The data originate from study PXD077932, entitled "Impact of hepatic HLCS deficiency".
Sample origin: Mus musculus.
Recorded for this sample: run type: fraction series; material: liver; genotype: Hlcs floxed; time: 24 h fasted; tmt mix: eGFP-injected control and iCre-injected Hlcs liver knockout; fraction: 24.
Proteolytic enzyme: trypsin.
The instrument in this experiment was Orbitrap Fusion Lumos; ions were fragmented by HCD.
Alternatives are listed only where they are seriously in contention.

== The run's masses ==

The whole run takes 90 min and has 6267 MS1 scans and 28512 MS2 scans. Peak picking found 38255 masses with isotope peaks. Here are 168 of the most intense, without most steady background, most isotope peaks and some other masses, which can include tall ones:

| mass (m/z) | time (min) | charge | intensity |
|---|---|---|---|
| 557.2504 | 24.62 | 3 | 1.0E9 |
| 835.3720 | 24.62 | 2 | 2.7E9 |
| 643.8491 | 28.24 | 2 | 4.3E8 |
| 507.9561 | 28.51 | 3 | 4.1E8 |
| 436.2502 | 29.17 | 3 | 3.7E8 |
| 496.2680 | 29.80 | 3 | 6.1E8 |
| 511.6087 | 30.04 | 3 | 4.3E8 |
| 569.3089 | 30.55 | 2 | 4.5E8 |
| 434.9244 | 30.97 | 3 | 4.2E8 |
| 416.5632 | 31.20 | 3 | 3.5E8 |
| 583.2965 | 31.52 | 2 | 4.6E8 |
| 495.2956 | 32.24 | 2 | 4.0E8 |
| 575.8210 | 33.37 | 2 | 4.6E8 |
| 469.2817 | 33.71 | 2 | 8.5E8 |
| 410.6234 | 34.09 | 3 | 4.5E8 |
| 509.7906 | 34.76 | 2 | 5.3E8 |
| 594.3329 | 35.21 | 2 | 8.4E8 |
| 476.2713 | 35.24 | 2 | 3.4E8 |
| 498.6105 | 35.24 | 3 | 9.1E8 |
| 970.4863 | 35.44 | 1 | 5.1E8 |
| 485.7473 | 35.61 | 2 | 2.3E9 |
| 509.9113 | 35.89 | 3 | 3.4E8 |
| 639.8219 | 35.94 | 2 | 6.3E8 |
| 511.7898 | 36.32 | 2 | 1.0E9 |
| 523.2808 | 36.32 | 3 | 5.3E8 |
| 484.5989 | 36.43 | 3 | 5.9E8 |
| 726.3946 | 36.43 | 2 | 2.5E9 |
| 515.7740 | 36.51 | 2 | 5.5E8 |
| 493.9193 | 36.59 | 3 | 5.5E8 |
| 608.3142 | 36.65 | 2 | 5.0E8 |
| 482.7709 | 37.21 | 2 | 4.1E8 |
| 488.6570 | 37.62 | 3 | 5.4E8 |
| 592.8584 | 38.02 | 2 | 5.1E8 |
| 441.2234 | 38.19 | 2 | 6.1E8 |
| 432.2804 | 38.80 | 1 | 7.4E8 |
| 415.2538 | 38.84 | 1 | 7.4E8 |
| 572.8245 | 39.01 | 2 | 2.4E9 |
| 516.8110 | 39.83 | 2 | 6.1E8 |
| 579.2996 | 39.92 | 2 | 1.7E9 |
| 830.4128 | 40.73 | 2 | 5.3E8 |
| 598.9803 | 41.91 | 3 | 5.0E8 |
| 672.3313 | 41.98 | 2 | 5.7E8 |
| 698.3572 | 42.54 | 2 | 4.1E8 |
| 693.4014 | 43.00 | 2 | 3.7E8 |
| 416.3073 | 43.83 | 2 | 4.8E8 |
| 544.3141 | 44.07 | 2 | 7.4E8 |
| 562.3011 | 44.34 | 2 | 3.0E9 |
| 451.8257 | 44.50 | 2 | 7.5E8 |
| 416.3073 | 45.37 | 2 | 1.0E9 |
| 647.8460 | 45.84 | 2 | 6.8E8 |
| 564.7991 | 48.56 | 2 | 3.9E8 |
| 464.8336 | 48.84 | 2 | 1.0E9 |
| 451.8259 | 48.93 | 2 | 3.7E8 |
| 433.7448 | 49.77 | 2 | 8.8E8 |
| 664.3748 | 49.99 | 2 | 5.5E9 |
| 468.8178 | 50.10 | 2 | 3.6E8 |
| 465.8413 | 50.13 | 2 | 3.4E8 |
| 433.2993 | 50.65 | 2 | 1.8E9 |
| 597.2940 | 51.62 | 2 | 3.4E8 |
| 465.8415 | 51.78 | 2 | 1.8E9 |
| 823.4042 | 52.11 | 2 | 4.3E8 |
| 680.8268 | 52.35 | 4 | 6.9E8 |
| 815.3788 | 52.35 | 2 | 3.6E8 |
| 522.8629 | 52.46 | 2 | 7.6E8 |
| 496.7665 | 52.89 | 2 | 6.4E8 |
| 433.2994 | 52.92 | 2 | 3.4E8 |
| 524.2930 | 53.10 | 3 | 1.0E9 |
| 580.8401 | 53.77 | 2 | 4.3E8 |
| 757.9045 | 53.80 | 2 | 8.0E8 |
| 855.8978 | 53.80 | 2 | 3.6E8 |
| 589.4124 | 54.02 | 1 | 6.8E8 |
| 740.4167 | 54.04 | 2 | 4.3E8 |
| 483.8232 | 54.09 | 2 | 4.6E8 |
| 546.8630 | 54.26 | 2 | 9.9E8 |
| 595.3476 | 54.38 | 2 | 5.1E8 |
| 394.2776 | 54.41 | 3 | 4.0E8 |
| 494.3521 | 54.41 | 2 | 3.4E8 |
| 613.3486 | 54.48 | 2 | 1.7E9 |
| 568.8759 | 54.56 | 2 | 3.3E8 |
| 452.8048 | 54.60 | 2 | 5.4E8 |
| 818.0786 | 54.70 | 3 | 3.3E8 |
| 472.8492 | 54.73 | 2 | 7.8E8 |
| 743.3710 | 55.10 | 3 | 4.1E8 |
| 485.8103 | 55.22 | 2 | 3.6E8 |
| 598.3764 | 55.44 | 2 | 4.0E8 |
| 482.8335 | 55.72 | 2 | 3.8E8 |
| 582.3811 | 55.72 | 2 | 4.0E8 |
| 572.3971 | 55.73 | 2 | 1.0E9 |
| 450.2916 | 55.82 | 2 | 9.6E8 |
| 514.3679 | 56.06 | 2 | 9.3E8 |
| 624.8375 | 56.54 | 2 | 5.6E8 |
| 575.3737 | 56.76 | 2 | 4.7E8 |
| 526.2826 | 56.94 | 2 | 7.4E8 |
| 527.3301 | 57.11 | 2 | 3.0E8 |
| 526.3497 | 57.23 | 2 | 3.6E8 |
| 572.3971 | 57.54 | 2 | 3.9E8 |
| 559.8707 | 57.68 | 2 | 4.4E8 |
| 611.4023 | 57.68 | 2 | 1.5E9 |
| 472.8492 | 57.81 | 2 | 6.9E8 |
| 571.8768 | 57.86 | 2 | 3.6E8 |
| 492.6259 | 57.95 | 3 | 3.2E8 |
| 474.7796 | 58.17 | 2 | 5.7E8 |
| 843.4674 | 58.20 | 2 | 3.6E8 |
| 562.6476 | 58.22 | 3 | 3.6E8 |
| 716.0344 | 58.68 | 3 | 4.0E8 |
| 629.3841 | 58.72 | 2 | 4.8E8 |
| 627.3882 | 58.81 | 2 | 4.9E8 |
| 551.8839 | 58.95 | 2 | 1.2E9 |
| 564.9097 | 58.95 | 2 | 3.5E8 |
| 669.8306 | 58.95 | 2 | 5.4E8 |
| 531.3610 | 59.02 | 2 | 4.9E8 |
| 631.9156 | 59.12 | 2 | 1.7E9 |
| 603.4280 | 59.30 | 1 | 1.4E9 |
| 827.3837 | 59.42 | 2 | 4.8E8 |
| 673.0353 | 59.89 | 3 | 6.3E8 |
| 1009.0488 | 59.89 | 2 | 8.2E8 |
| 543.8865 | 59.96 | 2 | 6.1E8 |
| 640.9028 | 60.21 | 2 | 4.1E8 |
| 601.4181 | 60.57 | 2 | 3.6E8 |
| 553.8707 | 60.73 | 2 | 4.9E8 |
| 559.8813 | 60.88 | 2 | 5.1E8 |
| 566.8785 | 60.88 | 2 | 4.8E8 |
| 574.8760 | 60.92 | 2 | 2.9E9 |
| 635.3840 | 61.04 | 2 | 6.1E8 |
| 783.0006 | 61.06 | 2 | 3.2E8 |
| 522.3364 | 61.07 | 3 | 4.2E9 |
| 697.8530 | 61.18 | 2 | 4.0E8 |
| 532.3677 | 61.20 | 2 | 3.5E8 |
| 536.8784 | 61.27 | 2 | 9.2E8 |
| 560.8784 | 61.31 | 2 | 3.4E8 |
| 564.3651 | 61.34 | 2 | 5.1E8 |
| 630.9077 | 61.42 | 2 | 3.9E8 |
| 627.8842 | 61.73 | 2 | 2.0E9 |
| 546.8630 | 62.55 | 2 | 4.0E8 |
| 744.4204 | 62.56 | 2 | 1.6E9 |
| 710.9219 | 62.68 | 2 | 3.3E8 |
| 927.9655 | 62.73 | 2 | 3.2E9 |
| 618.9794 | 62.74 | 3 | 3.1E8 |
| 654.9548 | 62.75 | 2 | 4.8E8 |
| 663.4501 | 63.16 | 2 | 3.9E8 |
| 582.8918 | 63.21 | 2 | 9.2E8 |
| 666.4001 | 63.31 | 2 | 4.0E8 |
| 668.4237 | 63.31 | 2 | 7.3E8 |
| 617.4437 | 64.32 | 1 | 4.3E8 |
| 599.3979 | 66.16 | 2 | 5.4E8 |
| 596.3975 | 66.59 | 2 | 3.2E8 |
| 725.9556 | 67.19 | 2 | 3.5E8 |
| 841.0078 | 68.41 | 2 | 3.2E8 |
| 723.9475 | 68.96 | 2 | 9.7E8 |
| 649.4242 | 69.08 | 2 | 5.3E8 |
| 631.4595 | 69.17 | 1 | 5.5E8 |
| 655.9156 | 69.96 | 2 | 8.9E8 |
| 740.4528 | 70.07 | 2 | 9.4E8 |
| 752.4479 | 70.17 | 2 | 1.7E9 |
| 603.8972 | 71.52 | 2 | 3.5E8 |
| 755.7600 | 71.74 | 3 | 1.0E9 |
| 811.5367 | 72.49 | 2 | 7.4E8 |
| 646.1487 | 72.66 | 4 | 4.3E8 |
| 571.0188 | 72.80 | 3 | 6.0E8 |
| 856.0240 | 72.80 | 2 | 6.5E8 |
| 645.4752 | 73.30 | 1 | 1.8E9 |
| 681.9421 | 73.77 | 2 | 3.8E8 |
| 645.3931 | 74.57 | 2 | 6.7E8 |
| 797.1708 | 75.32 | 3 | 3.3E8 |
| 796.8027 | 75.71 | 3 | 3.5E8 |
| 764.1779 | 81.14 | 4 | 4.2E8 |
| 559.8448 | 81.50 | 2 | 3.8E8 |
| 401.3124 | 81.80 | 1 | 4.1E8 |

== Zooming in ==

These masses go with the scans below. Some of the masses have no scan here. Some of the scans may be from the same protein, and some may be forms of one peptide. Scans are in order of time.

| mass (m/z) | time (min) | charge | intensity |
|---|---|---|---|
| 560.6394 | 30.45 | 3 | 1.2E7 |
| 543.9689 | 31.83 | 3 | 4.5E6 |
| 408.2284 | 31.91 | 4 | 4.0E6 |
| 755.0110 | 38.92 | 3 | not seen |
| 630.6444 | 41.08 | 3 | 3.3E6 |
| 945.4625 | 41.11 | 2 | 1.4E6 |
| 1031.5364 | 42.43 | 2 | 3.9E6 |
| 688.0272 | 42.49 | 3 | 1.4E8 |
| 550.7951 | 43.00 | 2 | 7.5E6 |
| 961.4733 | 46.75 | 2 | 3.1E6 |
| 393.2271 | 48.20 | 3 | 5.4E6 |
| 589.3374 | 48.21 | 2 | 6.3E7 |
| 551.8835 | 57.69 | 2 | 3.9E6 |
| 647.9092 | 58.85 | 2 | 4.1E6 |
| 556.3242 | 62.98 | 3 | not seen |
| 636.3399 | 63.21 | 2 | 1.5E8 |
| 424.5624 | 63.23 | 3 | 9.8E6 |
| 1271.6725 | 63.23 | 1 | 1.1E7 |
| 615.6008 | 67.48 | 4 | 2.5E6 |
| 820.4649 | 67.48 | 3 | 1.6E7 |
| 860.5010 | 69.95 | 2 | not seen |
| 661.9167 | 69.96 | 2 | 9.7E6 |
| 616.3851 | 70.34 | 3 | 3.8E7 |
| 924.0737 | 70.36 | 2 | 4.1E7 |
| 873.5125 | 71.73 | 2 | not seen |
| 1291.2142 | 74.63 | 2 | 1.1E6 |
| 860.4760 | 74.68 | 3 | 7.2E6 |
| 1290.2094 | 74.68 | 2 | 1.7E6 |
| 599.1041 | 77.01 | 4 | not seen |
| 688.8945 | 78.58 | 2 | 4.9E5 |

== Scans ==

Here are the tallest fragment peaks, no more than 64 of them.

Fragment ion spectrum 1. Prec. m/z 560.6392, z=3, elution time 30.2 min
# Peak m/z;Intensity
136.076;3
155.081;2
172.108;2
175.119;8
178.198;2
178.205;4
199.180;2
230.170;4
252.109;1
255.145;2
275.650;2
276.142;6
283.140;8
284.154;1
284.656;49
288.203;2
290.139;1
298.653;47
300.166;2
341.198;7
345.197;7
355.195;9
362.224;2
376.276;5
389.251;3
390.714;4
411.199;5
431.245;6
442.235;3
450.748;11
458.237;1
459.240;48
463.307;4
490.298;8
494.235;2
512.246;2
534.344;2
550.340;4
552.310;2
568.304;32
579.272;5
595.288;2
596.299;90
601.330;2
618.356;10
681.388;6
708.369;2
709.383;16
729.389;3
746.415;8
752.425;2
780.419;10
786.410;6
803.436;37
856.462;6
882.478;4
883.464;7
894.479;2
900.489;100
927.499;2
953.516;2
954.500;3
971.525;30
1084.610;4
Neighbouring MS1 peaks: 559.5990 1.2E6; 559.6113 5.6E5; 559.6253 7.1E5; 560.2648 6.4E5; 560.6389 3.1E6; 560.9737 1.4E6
First choice: [TMT6plex]-DNHLAPGQQTTLR
Posterior probability: 0.99
Interpreted peaks: 155.081: int PG | 175.119: y1+ | 230.170: intact tag | 252.109: int NH | 283.140: int PGQ | 288.203: y2+ | 290.139: b3-NH3++ | 298.653: b3++ | 345.197: b1+ | 355.195: b4++ | 389.251: y3+ | 390.714: b5++ | 411.199: int PGQQ | 431.245: a2+ | 442.235: y8-NH3++ | 450.748: y8++ | 459.240: b2+ | 490.298: y4+ | 512.246: int PGQQT | 568.304: a3+ | 579.272: b3-NH3+ | 596.299: b3+ | 601.330: y5-NH3+ | 618.356: y5+ | 681.388: a4+ | 709.383: b4+ | 729.389: y6-NH3+ | 746.415: y6+ | 752.425: a5+ | 780.419: b5+ | 786.410: y7-NH3+ | 803.436: y7+ | 882.478: y8-H2O+ | 883.464: y8-NH3+ | 900.489: y8+ | 953.516: y9-H2O+ | 954.500: y9-NH3+ | 971.525: y9+ | 1084.610: y10+

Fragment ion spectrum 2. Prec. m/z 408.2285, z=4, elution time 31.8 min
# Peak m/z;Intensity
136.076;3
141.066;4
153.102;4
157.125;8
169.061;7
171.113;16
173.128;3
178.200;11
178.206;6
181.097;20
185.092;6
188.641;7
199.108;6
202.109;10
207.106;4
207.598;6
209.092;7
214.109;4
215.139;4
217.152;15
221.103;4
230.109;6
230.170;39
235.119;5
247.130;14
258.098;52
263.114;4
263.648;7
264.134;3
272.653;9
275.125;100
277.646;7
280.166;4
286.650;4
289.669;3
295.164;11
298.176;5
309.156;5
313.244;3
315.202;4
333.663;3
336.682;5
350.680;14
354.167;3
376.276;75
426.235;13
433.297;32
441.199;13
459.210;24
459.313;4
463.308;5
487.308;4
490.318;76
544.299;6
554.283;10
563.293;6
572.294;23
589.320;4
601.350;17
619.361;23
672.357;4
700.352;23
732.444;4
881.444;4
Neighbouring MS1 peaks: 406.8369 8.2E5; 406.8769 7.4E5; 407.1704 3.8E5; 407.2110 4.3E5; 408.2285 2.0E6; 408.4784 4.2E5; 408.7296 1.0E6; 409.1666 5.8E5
First choice: HHPSIQPTLEGGK[TMT6plex]
Posterior probability: 0.99
Interpreted peaks: 171.113: int PT-CO | 181.097: int PT-H2O | 185.092: int PS | 188.641: y1++ | 199.108: int PT | 215.139: int TL | 217.152: y2++ | 221.103: b4-H2O++ | 230.109: b4++ | 230.170: intact tag | 235.119: int HP | 247.130: a2+ | 275.125: b2+ | 277.646: b5-H2O++ | 280.166: int PSI-H2O | 286.650: b5++ | 298.176: int PSI | 350.680: b6++ | 354.167: b3-H2O+ | 376.276: y1+ | 426.235: int PSIQ | 433.297: y2+ | 441.199: b4-H2O+ | 459.210: b4+ | 490.318: y3+ | 544.299: a5+ | 554.283: b5-H2O+ | 572.294: b5+ | 601.350: y4-H2O+ | 619.361: y4+ | 672.357: a6+ | 700.352: b6+ | 732.444: y5+

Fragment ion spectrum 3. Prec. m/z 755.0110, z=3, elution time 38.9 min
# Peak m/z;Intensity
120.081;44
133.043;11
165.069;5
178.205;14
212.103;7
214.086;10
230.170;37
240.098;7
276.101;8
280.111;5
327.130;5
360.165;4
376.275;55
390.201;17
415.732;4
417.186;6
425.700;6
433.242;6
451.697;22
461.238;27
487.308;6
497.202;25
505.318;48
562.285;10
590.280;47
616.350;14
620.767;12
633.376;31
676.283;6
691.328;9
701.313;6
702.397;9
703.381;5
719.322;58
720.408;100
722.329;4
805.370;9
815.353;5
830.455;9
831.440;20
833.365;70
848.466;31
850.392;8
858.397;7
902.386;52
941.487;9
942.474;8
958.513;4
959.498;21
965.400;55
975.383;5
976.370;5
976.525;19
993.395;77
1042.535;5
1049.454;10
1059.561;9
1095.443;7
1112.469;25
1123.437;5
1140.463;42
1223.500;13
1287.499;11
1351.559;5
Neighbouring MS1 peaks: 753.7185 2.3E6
First choice: [TMT6plex]-C[Carbamidomethyl]AEENC[Carbamidomethyl]FM[Oxidation]QQSQEK[TMT6plex]
Posterior probability: 0.99
Interpreted peaks: 120.081: imm. F | 133.043: imm. C(cam) | 230.170: intact tag | 276.101: int M[Oxidation]Q | 376.275: y1+ | 390.201: b1+ | 415.732: y5-H2O++ | 433.242: a2+ | 461.238: b2+ | 487.308: y2-H2O+ | 505.318: y2+ | 562.285: y7++ | 590.280: b3+ | 616.350: y3-NH3+ | 633.376: y3+ | 691.328: a4+ | 701.313: b4-H2O+ | 702.397: y4-H2O+ | 703.381: y4-NH3+ | 719.322: b4+ | 720.408: y4+ | 805.370: a5+ | 815.353: b5-H2O+ | 830.455: y5-H2O+ | 831.440: y5-NH3+ | 833.365: b5+ | 848.466: y5+ | 958.513: y6-H2O+ | 959.498: y6-NH3+ | 965.400: a6+ | 975.383: b6-H2O+ | 976.370: b6-NH3+ | 976.525: y6+ | 993.395: b6+ | 1059.561: y7-CH4SO+ | 1112.469: a7+ | 1123.437: b7-NH3+ | 1140.463: b7+ | 1223.500: b8-CH4SO+ | 1287.499: b8+ | 1351.559: b9-CH4SO+

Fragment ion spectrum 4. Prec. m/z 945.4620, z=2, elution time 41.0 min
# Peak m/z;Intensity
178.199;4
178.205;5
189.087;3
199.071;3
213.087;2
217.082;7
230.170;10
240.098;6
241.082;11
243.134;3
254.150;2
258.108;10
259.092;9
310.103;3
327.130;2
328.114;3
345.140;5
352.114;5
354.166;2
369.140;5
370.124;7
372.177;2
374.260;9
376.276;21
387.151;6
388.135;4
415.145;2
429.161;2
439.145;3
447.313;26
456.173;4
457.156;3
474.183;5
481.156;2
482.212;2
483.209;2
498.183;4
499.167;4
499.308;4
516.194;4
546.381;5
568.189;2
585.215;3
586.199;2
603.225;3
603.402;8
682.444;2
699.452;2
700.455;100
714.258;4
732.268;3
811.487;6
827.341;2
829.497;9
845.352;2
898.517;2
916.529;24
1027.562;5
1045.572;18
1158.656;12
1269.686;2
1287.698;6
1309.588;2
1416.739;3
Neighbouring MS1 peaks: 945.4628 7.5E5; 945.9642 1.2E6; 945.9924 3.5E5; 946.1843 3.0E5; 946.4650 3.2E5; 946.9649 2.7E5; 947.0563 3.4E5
First choice: SEQEEELESEPGVAK[TMT6plex]
Posterior probability: 0.99
Interpreted peaks: 189.087: a2+ | 199.071: b2-H2O+ | 217.082: b2+ | 230.170: intact tag | 240.098: int EQ-H2O | 241.082: int EE-H2O | 243.134: int EL | 254.150: int PGV | 258.108: int EQ | 259.092: int EE | 327.130: b3-H2O+ | 328.114: b3-NH3+ | 345.140: b3+ | 354.166: int EEL-H2O | 369.140: int EQE-H2O | 370.124: int EEE-H2O | 372.177: int EEL | 376.276: y1+ | 387.151: int EQE | 388.135: int EEE | 447.313: y2+ | 456.173: b4-H2O+ | 457.156: b4-NH3+ | 474.183: b4+ | 516.194: int EQEE | 546.381: y3+ | 585.215: b5-H2O+ | 586.199: b5-NH3+ | 603.225: b5+ | 603.402: y4+ | 700.455: y5+ | 714.258: b6-H2O+ | 732.268: b6+ | 811.487: y6-H2O+ | 827.341: b7-H2O+ | 829.497: y6+ | 845.352: b7+ | 898.517: y7-H2O+ | 916.529: y7+ | 1027.562: y8-H2O+ | 1045.572: y8+ | 1158.656: y9+ | 1269.686: y10-H2O+ | 1287.698: y10+ | 1416.739: y11+

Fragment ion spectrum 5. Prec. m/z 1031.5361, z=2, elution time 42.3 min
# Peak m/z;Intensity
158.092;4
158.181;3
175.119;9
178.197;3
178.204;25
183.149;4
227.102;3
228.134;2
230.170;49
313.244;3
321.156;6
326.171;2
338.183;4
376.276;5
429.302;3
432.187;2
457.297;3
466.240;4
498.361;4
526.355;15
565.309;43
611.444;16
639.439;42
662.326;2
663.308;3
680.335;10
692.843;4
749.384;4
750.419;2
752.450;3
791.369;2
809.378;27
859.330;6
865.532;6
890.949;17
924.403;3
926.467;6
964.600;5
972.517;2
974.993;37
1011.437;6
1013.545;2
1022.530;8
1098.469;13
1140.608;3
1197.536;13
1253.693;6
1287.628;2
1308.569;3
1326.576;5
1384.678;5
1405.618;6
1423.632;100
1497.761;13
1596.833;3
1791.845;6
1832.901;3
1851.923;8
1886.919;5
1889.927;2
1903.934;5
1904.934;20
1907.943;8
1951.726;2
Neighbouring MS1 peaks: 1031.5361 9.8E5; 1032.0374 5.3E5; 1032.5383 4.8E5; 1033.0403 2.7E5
First choice: LPAK[TMT6plex]PEVSSDEDVQYR
Posterior probability: 0.99
Interpreted peaks: 158.092: y1-NH3+ | 175.119: y1+ | 183.149: a2+ | 227.102: int PE | 228.134: int VQ | 230.170: intact tag | 321.156: y2-NH3+ | 326.171: int PEV | 338.183: y2+ | 429.302: int AK[TMT6plex] | 466.240: y3+ | 526.355: int PAK[TMT6plex] | 565.309: y4+ | 611.444: a4+ | 639.439: b4+ | 662.326: y5-H2O+ | 663.308: y5-NH3+ | 680.335: y5+ | 749.384: b12++ | 752.450: int PAK[TMT6plex]PE | 791.369: y6-H2O+ | 809.378: y6+ | 865.532: b6+ | 890.949: y13++ | 924.403: y7+ | 926.467: y14++ | 964.600: b7+ | 974.993: y15++ | 1011.437: y8+ | 1022.530: prec-H2O++ | 1098.469: y9+ | 1197.536: y10+ | 1253.693: b10+ | 1308.569: y11-H2O+ | 1326.576: y11+ | 1405.618: y12-H2O+ | 1423.632: y12+ | 1497.761: b12+ | 1596.833: b13+ | 1851.923: y14+

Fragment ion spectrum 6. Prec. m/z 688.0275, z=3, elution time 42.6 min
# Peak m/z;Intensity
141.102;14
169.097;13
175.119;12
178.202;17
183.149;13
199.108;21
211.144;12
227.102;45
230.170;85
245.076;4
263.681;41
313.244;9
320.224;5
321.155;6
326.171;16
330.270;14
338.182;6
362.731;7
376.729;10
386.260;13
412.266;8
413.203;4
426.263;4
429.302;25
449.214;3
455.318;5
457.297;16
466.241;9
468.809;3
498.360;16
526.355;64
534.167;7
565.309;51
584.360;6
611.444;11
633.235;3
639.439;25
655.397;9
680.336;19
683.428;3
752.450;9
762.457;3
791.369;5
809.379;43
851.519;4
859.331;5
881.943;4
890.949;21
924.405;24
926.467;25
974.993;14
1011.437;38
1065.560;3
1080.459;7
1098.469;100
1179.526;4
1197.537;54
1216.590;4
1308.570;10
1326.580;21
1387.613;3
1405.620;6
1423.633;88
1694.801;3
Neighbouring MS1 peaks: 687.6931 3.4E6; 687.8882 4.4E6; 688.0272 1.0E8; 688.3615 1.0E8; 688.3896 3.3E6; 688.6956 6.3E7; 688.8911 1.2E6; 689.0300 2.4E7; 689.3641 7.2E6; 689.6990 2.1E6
Same neutral mass as scan 5, at another charge and at about the same time. Shared peaks include scan 5's y8+, y9+, y10+, y11+, y12+, y13++, y14++ and y15++.
First choice: LPAK[TMT6plex]PEVSSDEDVQYR
Posterior probability: 0.99
Interpreted peaks: 141.102: int PA-CO | 169.097: int PA | 175.119: y1+ | 183.149: a2+ | 199.108: int PE-CO | 211.144: b2+ | 227.102: int PE | 230.170: intact tag | 245.076: int DE | 320.224: b4++ | 321.155: y2-NH3+ | 326.171: int PEV | 338.182: y2+ | 413.203: int PEVS | 429.302: int AK[TMT6plex] | 449.214: y3-NH3+ | 455.318: int K[TMT6plex]P | 466.241: y3+ | 526.355: int PAK[TMT6plex] | 565.309: y4+ | 584.360: int K[TMT6plex]PE | 611.444: a4+ | 639.439: b4+ | 655.397: int AK[TMT6plex]PE | 680.336: y5+ | 683.428: int K[TMT6plex]PEV | 752.450: int PAK[TMT6plex]PE | 791.369: y6-H2O+ | 809.379: y6+ | 851.519: int PAK[TMT6plex]PEV | 881.943: y13-H2O++ | 890.949: y13++ | 924.405: y7+ | 926.467: y14++ | 974.993: y15++ | 1011.437: y8+ | 1080.459: y9-H2O+ | 1098.469: y9+ | 1179.526: y10-H2O+ | 1197.537: y10+ | 1308.570: y11-H2O+ | 1326.580: y11+ | 1405.620: y12-H2O+ | 1423.633: y12+

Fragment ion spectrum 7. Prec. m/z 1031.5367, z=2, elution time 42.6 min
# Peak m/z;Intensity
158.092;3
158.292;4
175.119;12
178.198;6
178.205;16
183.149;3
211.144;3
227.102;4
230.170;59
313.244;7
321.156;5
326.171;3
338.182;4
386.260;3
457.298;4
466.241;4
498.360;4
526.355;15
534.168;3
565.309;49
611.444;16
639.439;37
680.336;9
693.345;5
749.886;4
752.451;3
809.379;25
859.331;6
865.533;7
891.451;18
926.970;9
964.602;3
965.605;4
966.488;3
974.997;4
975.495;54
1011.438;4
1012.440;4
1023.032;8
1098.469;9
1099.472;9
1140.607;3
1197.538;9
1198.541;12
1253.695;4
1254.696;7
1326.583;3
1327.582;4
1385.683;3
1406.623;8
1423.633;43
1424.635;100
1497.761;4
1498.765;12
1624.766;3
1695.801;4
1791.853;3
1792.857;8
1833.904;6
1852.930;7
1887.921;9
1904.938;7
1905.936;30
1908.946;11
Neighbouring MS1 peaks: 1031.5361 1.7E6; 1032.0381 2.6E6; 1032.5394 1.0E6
Same precursor as scan 5 and at about the same time. Shared peaks include that scan's y5+, y6+, y8+, y9+, y10+, y11+, y12+ and y15++.
First choice: LPAK[TMT6plex]PEVSSDEDVQYR
Posterior probability: 0.99
Interpreted peaks: 158.092: y1-NH3+ | 175.119: y1+ | 183.149: a2+ | 211.144: b2+ | 230.170: intact tag | 321.156: y2-NH3+ | 326.171: int PEV | 338.182: y2+ | 466.241: y3+ | 526.355: int PAK[TMT6plex] | 565.309: y4+ | 611.444: a4+ | 639.439: b4+ | 680.336: y5+ | 752.451: int PAK[TMT6plex]PE | 809.379: y6+ | 865.533: b6+ | 964.602: b7+ | 966.488: y15-NH3++ | 974.997: y15++ | 1011.438: y8+ | 1012.440: y8+ iso1 | 1023.032: prec-NH3++ | 1098.469: y9+ | 1099.472: y9+ iso1 | 1197.538: y10+ | 1198.541: y10+ iso1 | 1253.695: b10+ | 1326.583: y11+ | 1327.582: y11+ iso1 | 1423.633: y12+ | 1497.761: b12+ | 1833.904: y14-H2O+

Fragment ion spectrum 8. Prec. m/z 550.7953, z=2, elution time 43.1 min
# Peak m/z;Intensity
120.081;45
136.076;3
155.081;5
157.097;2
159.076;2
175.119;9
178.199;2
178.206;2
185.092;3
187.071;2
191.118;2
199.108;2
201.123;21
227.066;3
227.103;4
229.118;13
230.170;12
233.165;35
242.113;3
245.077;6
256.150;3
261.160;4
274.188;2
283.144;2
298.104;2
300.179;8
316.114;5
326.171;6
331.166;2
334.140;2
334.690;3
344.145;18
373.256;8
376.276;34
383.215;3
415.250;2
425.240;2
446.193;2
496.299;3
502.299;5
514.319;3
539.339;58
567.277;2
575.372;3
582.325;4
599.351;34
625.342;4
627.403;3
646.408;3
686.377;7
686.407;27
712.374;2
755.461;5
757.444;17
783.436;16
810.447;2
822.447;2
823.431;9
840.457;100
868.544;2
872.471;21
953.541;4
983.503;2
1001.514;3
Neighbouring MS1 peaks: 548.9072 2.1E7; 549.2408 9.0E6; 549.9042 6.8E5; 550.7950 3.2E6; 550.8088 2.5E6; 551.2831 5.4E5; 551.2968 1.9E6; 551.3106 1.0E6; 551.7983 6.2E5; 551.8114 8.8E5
First choice: VEDAFYK[TMT6plex]
Posterior probability: 0.99
Interpreted peaks: 120.081: imm. F | 136.076: imm. Y | 159.076: int DA-CO | 187.071: int DA | 201.123: a2+ | 227.066: int ED-H2O | 229.118: b2+ | 230.170: intact tag | 245.077: int ED | 298.104: int EDA-H2O | 316.114: int EDA | 334.140: int DAF | 344.145: b3+ | 376.276: y1+ | 539.339: y2+ | 686.407: y3+ | 757.444: y4+ | 872.471: y5+ | 983.503: y6-H2O+ | 1001.514: y6+

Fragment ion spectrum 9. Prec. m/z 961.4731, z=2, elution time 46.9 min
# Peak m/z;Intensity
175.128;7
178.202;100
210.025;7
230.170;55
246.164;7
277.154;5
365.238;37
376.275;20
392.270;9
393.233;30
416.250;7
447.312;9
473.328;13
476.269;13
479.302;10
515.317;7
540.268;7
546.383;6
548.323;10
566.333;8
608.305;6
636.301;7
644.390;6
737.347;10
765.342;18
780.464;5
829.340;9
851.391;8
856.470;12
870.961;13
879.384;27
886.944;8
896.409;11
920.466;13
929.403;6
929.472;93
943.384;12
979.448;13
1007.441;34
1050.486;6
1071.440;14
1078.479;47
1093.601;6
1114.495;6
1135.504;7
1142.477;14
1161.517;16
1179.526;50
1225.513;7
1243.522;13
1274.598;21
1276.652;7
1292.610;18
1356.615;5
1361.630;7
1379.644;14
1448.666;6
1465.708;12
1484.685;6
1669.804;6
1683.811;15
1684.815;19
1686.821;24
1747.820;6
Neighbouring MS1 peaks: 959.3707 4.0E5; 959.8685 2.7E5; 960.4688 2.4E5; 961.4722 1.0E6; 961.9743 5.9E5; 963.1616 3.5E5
First choice: no peptide assigned

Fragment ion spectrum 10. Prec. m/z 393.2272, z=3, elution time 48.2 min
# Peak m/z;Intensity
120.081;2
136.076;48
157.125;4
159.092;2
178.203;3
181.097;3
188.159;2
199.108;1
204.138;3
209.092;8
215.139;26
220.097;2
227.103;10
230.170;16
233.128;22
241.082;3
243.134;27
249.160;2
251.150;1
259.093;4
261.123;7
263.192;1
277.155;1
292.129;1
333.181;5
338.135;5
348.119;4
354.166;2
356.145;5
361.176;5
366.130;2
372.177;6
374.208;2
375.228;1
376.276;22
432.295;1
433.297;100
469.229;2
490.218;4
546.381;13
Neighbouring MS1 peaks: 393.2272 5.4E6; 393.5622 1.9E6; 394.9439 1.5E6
First choice: LEEPYLGK[TMT6plex]
Posterior probability: 0.99
Interpreted peaks: 136.076: imm. Y | 199.108: int EP-CO | 209.092: int EP-H2O | 215.139: a2+ | 227.103: int EP | 230.170: intact tag | 233.128: int PY-CO | 241.082: int EE-H2O | 243.134: b2+ | 249.160: int YL-CO | 259.093: int EE | 261.123: int PY | 277.155: int YL | 338.135: int EEP-H2O | 354.166: b3-H2O+ | 356.145: int EEP | 372.177: b3+ | 374.208: int PYL | 376.276: y1+ | 433.297: y2+ | 469.229: b4+ | 546.381: y3+

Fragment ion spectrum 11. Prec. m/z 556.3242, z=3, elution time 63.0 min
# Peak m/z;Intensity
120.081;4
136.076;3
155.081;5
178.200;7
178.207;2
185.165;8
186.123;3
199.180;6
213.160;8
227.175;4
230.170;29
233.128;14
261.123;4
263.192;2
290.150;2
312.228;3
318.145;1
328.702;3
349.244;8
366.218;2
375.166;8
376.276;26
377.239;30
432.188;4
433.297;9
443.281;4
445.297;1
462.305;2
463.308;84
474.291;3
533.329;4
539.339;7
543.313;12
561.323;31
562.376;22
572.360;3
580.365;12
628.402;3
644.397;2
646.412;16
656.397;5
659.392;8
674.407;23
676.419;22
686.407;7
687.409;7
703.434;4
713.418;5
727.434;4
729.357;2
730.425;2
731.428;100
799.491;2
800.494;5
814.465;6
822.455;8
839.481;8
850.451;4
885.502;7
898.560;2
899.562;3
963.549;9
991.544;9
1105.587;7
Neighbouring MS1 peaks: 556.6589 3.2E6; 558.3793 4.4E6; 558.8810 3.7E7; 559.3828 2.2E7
First choice: [TMT6plex]-FPSLGPYNVSK[TMT6plex]
Posterior probability: 0.99
Interpreted peaks: 120.081: imm. F | 136.076: imm. Y | 155.081: int GP | 230.170: intact tag | 233.128: int PY-CO | 261.123: int PY | 318.145: int GPY | 349.244: a1+ | 375.166: int PYN | 376.276: y1+ | 377.239: b1+ | 432.188: int GPYN | 445.297: y2-H2O+ | 463.308: y2+ | 474.291: b2+ | 533.329: a3+ | 543.313: b3-H2O+ | 561.323: b3+ | 562.376: y3+ | 646.412: a4+ | 656.397: b4-H2O+ | 659.392: y4-NH3+ | 674.407: b4+ | 676.419: y4+ | 703.434: a5+ | 713.418: b5-H2O+ | 731.428: b5+ | 822.455: y5-NH3+ | 839.481: y5+ | 963.549: a7+ | 991.544: b7+ | 1105.587: b8+

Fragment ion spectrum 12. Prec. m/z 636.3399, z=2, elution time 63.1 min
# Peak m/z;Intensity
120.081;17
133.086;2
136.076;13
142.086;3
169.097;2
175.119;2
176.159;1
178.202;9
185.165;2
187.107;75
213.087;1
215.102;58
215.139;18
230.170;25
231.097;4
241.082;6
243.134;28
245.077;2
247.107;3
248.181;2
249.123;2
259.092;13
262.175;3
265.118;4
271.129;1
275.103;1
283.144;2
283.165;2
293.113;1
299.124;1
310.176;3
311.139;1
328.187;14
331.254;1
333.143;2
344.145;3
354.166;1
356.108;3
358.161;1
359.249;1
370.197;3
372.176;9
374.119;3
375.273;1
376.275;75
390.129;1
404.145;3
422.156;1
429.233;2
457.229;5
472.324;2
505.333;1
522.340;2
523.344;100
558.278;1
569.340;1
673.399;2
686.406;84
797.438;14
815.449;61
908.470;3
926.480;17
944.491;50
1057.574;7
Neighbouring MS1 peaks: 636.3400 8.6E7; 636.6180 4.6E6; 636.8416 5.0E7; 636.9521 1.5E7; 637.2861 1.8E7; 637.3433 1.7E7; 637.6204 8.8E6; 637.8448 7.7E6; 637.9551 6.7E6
First choice: DVIEEYFK[TMT6plex]
Posterior probability: 0.99
Interpreted peaks: 120.081: imm. F | 136.076: imm. Y | 187.107: a2+ | 215.102: b2+ | 215.139: int IE-CO | 230.170: intact tag | 231.097: int EE-CO | 241.082: int EE-H2O | 243.134: int IE | 259.092: int EE | 265.118: int EY-CO | 275.103: int EY-H2O | 283.144: int YF-CO | 293.113: int EY | 310.176: b3-H2O+ | 311.139: int YF | 328.187: b3+ | 354.166: int IEE-H2O | 359.249: y1-NH3+ | 372.176: int IEE | 376.275: y1+ | 404.145: int EEY-H2O | 422.156: int EEY | 429.233: a4+ | 457.229: b4+ | 505.333: y2-H2O+ | 523.344: y2+ | 686.406: y3+ | 797.438: y4-H2O+ | 815.449: y4+ | 926.480: y5-H2O+ | 944.491: y5+ | 1057.574: y6+

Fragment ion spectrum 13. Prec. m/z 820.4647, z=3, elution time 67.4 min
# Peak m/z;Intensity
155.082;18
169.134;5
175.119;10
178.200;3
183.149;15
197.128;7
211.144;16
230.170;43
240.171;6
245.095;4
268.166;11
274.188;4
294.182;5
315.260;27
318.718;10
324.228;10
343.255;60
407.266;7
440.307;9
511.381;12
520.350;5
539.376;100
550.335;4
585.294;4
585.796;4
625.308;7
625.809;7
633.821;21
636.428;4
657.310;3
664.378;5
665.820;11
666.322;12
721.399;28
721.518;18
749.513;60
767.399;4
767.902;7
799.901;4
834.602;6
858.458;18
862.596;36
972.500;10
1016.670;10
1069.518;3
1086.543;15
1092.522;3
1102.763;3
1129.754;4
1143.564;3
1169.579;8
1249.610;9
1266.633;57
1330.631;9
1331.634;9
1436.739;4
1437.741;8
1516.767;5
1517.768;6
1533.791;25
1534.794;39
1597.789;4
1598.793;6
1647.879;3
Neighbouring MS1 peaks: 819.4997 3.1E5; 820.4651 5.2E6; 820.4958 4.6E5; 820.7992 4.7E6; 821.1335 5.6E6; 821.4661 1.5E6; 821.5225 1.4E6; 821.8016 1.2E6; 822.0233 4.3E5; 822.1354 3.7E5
First choice: [TMT6plex]-IPVPILPGLPM[Oxidation]NNHGNYIVR
Posterior probability: 0.99
Interpreted peaks: 155.082: int PG | 169.134: int PV-CO | 175.119: y1+ | 183.149: int PI-CO | 197.128: int PV | 211.144: int PI | 230.170: intact tag | 245.095: int PM[Oxidation] | 268.166: int LPG | 274.188: y2+ | 294.182: int PVP | 315.260: a1+ | 324.228: int PIL | 343.255: b1+ | 407.266: int PVPI | 440.307: b2+ | 511.381: a3+ | 520.350: int PVPIL | 539.376: b3+ | 550.335: y4+ | 633.821: y11-CH4SO++ | 636.428: b4+ | 657.310: y11-NH3++ | 664.378: y5+ | 665.820: y11++ | 666.322: y11++ iso1 | 721.399: y6+ | 721.518: a5+ | 749.513: b5+ | 834.602: a6+ | 858.458: y7+ | 862.596: b6+ | 972.500: y8+ | 1016.670: b8+ | 1069.518: y9-NH3+ | 1086.543: y9+ | 1129.754: b9+ | 1169.579: y10-CH4SO+ | 1266.633: y11-CH4SO+ | 1330.631: y11+ | 1331.634: y11+ iso1 | 1436.739: y13-CH4SO+ | 1437.741: y13-CH4SO+ iso1 | 1533.791: y14-CH4SO+ | 1534.794: y14-CH4SO+ iso1 | 1597.789: y14+ | 1598.793: y14+ iso1

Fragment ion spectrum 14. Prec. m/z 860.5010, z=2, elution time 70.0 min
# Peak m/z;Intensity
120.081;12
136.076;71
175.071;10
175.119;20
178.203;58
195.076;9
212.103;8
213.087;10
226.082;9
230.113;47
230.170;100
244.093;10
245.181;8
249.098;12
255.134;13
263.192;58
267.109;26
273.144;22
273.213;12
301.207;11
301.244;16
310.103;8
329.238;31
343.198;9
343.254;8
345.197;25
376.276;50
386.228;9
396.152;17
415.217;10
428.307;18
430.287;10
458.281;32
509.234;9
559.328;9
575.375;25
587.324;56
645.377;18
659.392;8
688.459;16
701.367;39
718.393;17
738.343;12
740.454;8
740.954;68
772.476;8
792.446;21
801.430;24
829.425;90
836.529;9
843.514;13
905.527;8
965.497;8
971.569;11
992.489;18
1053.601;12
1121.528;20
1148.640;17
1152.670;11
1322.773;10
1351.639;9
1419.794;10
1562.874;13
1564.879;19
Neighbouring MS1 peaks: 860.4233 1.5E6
First choice: [TMT6plex]-AASISLAQYLINAR
Posterior probability: 0.80
Other possibilities: another sequence or form (confidence 0.20)
Interpreted peaks: 136.076: imm. Y | 175.119: y1+ | 230.170: intact tag | 273.213: a1+ | 301.207: b1+ | 659.392: b5+ | 772.476: b6+ | 843.514: b7+ | 971.569: b8+ | 1148.640: y10+ | 1419.794: y13+

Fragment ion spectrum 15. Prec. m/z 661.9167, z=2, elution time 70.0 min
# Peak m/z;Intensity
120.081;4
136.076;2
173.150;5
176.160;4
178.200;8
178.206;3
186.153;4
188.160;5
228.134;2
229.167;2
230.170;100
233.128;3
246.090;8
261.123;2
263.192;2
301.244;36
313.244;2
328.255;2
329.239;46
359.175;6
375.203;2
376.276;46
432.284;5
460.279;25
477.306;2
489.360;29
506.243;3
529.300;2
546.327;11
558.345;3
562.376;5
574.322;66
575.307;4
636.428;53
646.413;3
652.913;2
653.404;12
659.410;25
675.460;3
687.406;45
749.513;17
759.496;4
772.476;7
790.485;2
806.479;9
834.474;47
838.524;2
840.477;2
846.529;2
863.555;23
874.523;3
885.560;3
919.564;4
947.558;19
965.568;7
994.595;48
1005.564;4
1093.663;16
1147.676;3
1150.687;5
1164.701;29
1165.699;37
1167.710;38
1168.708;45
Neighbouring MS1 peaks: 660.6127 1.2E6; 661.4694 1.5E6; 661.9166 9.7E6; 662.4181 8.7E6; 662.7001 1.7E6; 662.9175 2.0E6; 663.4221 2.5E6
First choice: [TMT6plex]-VMNIFLK[TMT6plex]
Posterior probability: 0.99
Interpreted peaks: 120.081: imm. F | 228.134: int NI | 230.170: intact tag | 246.090: int MN | 301.244: a1+ | 329.239: b1+ | 359.175: int MNI | 375.203: int NIF | 376.276: y1+ | 432.284: y5++ | 460.279: b2+ | 489.360: y2+ | 506.243: int MNIF | 546.327: a3+ | 574.322: b3+ | 636.428: y3+ | 652.913: prec-H2O++ | 653.404: prec-NH3++ | 659.410: a4+ | 687.406: b4+ | 749.513: y4+ | 806.479: a5+ | 834.474: b5+ | 846.529: y5-NH3+ | 863.555: y5+ | 919.564: a6+ | 947.558: b6+ | 994.595: y6+

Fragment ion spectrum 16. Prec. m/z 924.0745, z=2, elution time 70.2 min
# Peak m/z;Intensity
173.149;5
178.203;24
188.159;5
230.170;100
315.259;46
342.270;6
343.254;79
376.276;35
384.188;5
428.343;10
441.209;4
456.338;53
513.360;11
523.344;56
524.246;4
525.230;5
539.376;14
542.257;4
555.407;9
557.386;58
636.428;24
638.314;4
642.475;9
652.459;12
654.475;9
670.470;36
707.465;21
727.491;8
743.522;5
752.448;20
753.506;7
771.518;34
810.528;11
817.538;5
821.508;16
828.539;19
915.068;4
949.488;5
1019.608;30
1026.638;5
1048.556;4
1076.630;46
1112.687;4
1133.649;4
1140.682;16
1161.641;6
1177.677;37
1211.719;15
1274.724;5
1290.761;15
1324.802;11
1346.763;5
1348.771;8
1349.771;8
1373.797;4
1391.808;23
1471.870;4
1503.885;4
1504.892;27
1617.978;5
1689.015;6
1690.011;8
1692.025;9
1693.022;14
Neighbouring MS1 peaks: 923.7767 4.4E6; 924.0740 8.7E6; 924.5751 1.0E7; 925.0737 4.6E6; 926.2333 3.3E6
First choice: [TMT6plex]-IITLTGPTNAIFK[TMT6plex]
Posterior probability: 0.99
Interpreted peaks: 230.170: intact tag | 315.259: a1+ | 343.254: b1+ | 376.276: y1+ | 384.188: int PTNA | 428.343: a2+ | 456.338: b2+ | 523.344: y2+ | 539.376: b3-H2O+ | 557.386: b3+ | 636.428: y3+ | 642.475: a4+ | 652.459: b4-H2O+ | 670.470: b4+ | 707.465: y4+ | 743.522: a5+ | 753.506: b5-H2O+ | 771.518: b5+ | 810.528: b6-H2O+ | 821.508: y5+ | 828.539: b6+ | 915.068: prec-H2O++ | 1019.608: y7+ | 1026.638: b8+ | 1076.630: y8+ | 1112.687: a9+ | 1140.682: b9+ | 1177.677: y9+ | 1211.719: b10+ | 1290.761: y10+ | 1324.802: b11+ | 1373.797: y11-H2O+ | 1391.808: y11+ | 1471.870: b12+ | 1504.892: y12+

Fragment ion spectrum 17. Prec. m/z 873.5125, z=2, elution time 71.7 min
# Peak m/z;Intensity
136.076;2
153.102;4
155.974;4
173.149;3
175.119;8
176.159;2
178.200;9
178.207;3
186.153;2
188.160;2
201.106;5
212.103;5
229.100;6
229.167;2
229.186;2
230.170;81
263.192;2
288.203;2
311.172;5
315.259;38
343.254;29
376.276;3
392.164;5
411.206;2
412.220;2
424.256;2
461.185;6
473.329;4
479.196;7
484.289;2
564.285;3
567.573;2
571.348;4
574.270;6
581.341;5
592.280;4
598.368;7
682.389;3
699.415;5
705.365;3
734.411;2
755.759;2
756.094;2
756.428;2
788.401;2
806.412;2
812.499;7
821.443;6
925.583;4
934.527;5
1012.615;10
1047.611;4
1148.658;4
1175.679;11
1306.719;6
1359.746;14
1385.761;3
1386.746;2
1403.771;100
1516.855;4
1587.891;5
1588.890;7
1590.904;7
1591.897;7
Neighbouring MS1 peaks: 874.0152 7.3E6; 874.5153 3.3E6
First choice: [TMT6plex]-IPMYSIITPNVLR
Posterior probability: 0.99
Interpreted peaks: 136.076: imm. Y | 175.119: y1+ | 201.106: int PM-CO | 212.103: int PN | 229.100: int PM | 230.170: intact tag | 288.203: y2+ | 311.172: int PNV | 315.259: a1+ | 343.254: b1+ | 392.164: int PMY | 412.220: int TPNV | 424.256: int PNVL | 479.196: int PMYS | 484.289: y4-NH3+ | 571.348: b3+ | 581.341: y5-NH3+ | 592.280: int PMYSI | 598.368: y5+ | 682.389: y6-NH3+ | 699.415: y6+ | 705.365: int PMYSII | 734.411: b4+ | 812.499: y7+ | 821.443: b5+ | 925.583: y8+ | 934.527: b6+ | 1012.615: y9+ | 1047.611: b7+ | 1148.658: b8+ | 1175.679: y10+ | 1306.719: y11+ | 1359.746: b10+ | 1385.761: y12-H2O+ | 1386.746: y12-NH3+ | 1403.771: y12+

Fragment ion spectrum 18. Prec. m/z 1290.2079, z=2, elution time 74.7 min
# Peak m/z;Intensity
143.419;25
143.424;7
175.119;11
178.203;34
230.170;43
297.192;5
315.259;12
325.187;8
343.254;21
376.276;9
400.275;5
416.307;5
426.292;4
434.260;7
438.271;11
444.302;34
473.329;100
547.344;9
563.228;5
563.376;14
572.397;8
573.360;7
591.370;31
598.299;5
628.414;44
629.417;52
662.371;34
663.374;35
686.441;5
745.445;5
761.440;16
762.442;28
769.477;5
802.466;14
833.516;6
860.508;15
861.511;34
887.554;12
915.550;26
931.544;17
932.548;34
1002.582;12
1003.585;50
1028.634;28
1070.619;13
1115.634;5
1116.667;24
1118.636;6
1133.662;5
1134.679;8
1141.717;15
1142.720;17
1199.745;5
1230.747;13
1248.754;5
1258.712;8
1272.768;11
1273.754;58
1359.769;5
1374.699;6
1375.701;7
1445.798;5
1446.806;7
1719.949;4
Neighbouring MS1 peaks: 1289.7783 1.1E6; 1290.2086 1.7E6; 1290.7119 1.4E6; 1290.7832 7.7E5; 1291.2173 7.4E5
First choice: [TMT6plex]-LTFPGGLLIGC[Carbamidomethyl]SPGFM[Oxidation]NVPK[TMT6plex]
Posterior probability: 0.99
Interpreted peaks: 230.170: intact tag | 315.259: a1+ | 325.187: int PGGL | 343.254: b1+ | 376.276: y1+ | 416.307: a2+ | 426.292: b2-H2O+ | 438.271: int PGGLL | 444.302: b2+ | 473.329: y2+ | 563.228: int PGFM[Oxidation]N | 563.376: a3+ | 572.397: y3+ | 573.360: b3-H2O+ | 591.370: b3+ | 686.441: y4+ | 745.445: b5+ | 769.477: y5-CH4SO+ | 802.466: b6+ | 887.554: a7+ | 915.550: b7+ | 1028.634: b8+ | 1070.619: y8-CH4SO+ | 1141.717: b9+ | 1142.720: b9+ iso1 | 1374.699: y11-CH4SO+ | 1375.701: y11-CH4SO+ iso1 | 1445.798: b12+ | 1446.806: b12+ iso1

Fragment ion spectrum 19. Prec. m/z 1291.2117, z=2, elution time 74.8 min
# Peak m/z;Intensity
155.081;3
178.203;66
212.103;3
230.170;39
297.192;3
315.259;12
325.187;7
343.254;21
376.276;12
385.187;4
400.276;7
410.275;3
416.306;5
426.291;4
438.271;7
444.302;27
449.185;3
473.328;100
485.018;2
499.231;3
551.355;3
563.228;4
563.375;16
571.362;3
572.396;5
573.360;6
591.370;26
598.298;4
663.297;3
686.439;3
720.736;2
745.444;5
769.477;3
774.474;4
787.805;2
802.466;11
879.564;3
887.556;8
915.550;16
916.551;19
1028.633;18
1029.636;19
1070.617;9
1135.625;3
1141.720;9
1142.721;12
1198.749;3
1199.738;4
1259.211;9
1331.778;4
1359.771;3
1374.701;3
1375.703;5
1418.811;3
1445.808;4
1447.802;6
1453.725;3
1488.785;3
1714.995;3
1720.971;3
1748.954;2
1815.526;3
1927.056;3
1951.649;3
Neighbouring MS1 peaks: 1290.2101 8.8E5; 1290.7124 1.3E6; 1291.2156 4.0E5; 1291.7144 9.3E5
First choice: [TMT6plex]-LTFPGGLLIGC[Carbamidomethyl]SPGFM[Oxidation]NVPK[TMT6plex] selected as M+2
Posterior probability: 0.75
Other possibilities: [TMT6plex]-LTFPGGLLIGC[Carbamidomethyl]SP[Oxidation]GFMNVPK[TMT6plex] selected as M+2 (confidence 0.20)
Too few site-determining ions to place the modification firmly.
Interpreted peaks for the first candidate: 155.081: int PG | 212.103: int PGG | 230.170: intact tag | 315.259: a1+ | 325.187: int PGGL | 343.254: b1+ | 376.276: y1+ | 416.306: a2+ | 426.291: b2-H2O+ | 438.271: int PGGLL | 444.302: b2+ | 449.185: int PGFM[Oxidation] | 473.328: y2+ | 551.355: int PGGLLI | 563.228: int PGFM[Oxidation]N | 563.375: a3+ | 572.396: y3+ | 573.360: b3-H2O+ | 591.370: b3+ | 686.439: y4+ | 745.444: b5+ | 769.477: y5-CH4SO+ | 774.474: a6+ | 802.466: b6+ | 887.556: a7+ | 915.550: b7+ | 916.551: b7+ iso1 | 1028.633: b8+ | 1029.636: b8+ iso1 | 1070.617: y8-CH4SO+ | 1141.720: b9+ | 1142.721: b9+ iso1 | 1198.749: b10+ | 1374.701: y11-CH4SO+ | 1375.703: y11-CH4SO+ iso1 | 1445.808: b12+

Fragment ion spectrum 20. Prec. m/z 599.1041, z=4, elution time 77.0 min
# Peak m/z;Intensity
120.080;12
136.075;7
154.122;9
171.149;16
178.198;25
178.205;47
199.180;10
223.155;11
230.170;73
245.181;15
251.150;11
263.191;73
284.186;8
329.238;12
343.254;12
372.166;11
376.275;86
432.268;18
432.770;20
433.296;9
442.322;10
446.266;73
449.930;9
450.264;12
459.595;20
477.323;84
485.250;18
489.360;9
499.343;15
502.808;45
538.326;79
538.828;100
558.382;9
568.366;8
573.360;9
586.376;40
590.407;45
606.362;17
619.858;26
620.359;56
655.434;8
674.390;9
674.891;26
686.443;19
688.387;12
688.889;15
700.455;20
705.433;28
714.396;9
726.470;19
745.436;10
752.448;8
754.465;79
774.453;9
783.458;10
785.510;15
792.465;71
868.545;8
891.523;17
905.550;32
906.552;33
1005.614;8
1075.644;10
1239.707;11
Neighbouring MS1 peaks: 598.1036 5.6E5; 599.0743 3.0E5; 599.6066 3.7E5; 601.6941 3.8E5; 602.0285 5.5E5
First choice: [TMT6plex]-LVGSPAHIAYHLLSDLTK[TMT6plex]
Posterior probability: 0.99
Interpreted peaks: 136.075: imm. Y | 223.155: int HI-CO | 230.170: intact tag | 251.150: int HI | 343.254: b1+ | 372.166: int AYH | 376.275: y1+ | 442.322: b2+ | 446.266: b7++ | 477.323: y2+ | 485.250: int HIAY | 499.343: b3+ | 502.808: b8++ | 538.326: b9++ | 538.828: b9++ iso1 | 558.382: a4+ | 568.366: b4-H2O+ | 586.376: b4+ | 590.407: y3+ | 619.858: b10++ | 688.387: b11++ | 688.889: b11++ iso1 | 705.433: y4+ | 726.470: a6+ | 754.465: b6+ | 774.453: y5-H2O+ | 792.465: y5+ | 891.523: b7+ | 905.550: y6+ | 906.552: y6+ iso1 | 1075.644: b9+

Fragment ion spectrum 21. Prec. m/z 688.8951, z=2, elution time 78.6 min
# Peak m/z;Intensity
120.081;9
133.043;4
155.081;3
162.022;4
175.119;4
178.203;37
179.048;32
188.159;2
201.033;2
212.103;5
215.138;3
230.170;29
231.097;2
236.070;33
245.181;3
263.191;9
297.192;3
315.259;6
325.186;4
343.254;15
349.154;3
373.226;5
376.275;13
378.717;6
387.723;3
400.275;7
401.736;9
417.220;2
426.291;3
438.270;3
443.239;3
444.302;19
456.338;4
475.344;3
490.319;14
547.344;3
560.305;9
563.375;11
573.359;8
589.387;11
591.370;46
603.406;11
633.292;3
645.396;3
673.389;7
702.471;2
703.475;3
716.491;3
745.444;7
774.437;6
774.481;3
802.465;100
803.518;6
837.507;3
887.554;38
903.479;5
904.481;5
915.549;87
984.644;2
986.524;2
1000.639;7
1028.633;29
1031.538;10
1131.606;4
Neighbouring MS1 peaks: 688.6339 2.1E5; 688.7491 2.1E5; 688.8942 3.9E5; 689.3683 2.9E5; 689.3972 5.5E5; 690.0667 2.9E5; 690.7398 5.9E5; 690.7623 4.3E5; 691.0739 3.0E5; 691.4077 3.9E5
Compared with scan 18, the neutral mass is about 1202.63 Da lighter. Shared peaks include that scan's b1+, b2+, b3+, b5+, b6+, b7+ and b8+.
First choice: [TMT6plex]-LTFPGGLLIGC[Carbamidomethyl]
Posterior probability: 0.99
Interpreted peaks: 120.081: imm. F | 133.043: imm. C(cam) | 155.081: int PG | 179.048: y1+ | 212.103: int PGG | 230.170: intact tag | 236.070: y2+ | 315.259: a1+ | 325.186: int PGGL | 343.254: b1+ | 349.154: y3+ | 426.291: b2-H2O+ | 438.270: int PGGLL | 444.302: b2+ | 563.375: a3+ | 573.359: b3-H2O+ | 591.370: b3+ | 745.444: b5+ | 802.465: b6+ | 887.554: a7+ | 915.549: b7+ | 1000.639: a8+ | 1028.633: b8+

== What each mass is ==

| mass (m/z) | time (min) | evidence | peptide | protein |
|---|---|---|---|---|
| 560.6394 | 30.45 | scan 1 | [TMT6plex]-DNHLAPGQQTTLR | C3 |
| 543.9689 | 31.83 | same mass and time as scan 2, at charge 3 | HHPSIQPTLEGGK[TMT6plex] | Etfdh |
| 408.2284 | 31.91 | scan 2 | HHPSIQPTLEGGK[TMT6plex] | Etfdh |
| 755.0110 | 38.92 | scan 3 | [TMT6plex]-C[Carbamidomethyl]AEENC[Carbamidomethyl]FM[Oxidation]QQSQEK[TMT6plex] | C3 |
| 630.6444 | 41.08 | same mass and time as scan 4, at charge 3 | SEQEEELESEPGVAK[TMT6plex] | Mtres1 |
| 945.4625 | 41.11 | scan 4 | SEQEEELESEPGVAK[TMT6plex] | Mtres1 |
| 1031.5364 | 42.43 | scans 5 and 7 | LPAK[TMT6plex]PEVSSDEDVQYR | Hadha |
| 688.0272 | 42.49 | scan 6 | LPAK[TMT6plex]PEVSSDEDVQYR | Hadha |
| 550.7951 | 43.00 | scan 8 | VEDAFYK[TMT6plex] | Mtres1 |
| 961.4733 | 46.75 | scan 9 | unknown | - |
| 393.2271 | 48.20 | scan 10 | LEEPYLGK[TMT6plex] | C3 |
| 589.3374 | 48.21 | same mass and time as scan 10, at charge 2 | LEEPYLGK[TMT6plex] | C3 |
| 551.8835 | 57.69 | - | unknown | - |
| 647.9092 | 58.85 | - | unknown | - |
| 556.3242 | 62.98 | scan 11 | [TMT6plex]-FPSLGPYNVSK[TMT6plex] | Dhrs4 |
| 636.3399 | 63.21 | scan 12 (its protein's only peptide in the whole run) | DVIEEYFK[TMT6plex] | Rps12 (rests on one peptide) |
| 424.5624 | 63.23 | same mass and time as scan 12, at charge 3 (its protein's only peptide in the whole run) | DVIEEYFK[TMT6plex] | Rps12 (rests on one peptide) |
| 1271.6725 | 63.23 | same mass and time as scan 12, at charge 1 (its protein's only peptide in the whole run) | DVIEEYFK[TMT6plex] | Rps12 (rests on one peptide) |
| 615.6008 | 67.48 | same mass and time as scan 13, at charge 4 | [TMT6plex]-IPVPILPGLPM[Oxidation]NNHGNYIVR | Etfdh |
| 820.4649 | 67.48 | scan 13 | [TMT6plex]-IPVPILPGLPM[Oxidation]NNHGNYIVR | Etfdh |
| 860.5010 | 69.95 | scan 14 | [TMT6plex]-AASISLAQYLINAR (uncertain) | Pcbp1, if the peptide is right |
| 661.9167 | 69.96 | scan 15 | [TMT6plex]-VMNIFLK[TMT6plex] | C3 |
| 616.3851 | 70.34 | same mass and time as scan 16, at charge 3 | [TMT6plex]-IITLTGPTNAIFK[TMT6plex] | Pcbp1 |
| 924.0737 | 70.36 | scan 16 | [TMT6plex]-IITLTGPTNAIFK[TMT6plex] | Pcbp1 |
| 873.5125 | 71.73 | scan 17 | [TMT6plex]-IPMYSIITPNVLR | C3 |
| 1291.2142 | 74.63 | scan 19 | [TMT6plex]-LTFPGGLLIGC[Carbamidomethyl]SPGFM[Oxidation]NVPK[TMT6plex] selected as M+2 (site uncertain) | Etfdh |
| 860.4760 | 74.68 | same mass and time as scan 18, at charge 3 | [TMT6plex]-LTFPGGLLIGC[Carbamidomethyl]SPGFM[Oxidation]NVPK[TMT6plex] | Etfdh |
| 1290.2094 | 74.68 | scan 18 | [TMT6plex]-LTFPGGLLIGC[Carbamidomethyl]SPGFM[Oxidation]NVPK[TMT6plex] | Etfdh |
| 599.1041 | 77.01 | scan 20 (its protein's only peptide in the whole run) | [TMT6plex]-LVGSPAHIAYHLLSDLTK[TMT6plex] | Acot12 (rests on one peptide) |
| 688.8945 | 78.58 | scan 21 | [TMT6plex]-LTFPGGLLIGC[Carbamidomethyl] | Etfdh |

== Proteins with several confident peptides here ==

- Scans 1, 3, 10, 15 and 17: 5 peptides of Complement C3 (C3, P01027). These scans cover residues 25-37, 571-583, 790-796, 1202-1209 and 1513-1526 of its 1663 residues.
- Scans 2, 13, 18, 19 and 21: 4 peptides of Electron transfer flavoprotein-ubiquinone oxidoreductase, mitochondrial (Etfdh, Q921G7). These scans cover residues 155-174, 344-356 and 376-395 of its 616 residues.
- Scans 4 and 8: 2 peptides of Mitochondrial transcription rescue factor 1 (Mtres1, Q9CQF4). These scans cover residues 116-130 and 159-165 of its 240 residues.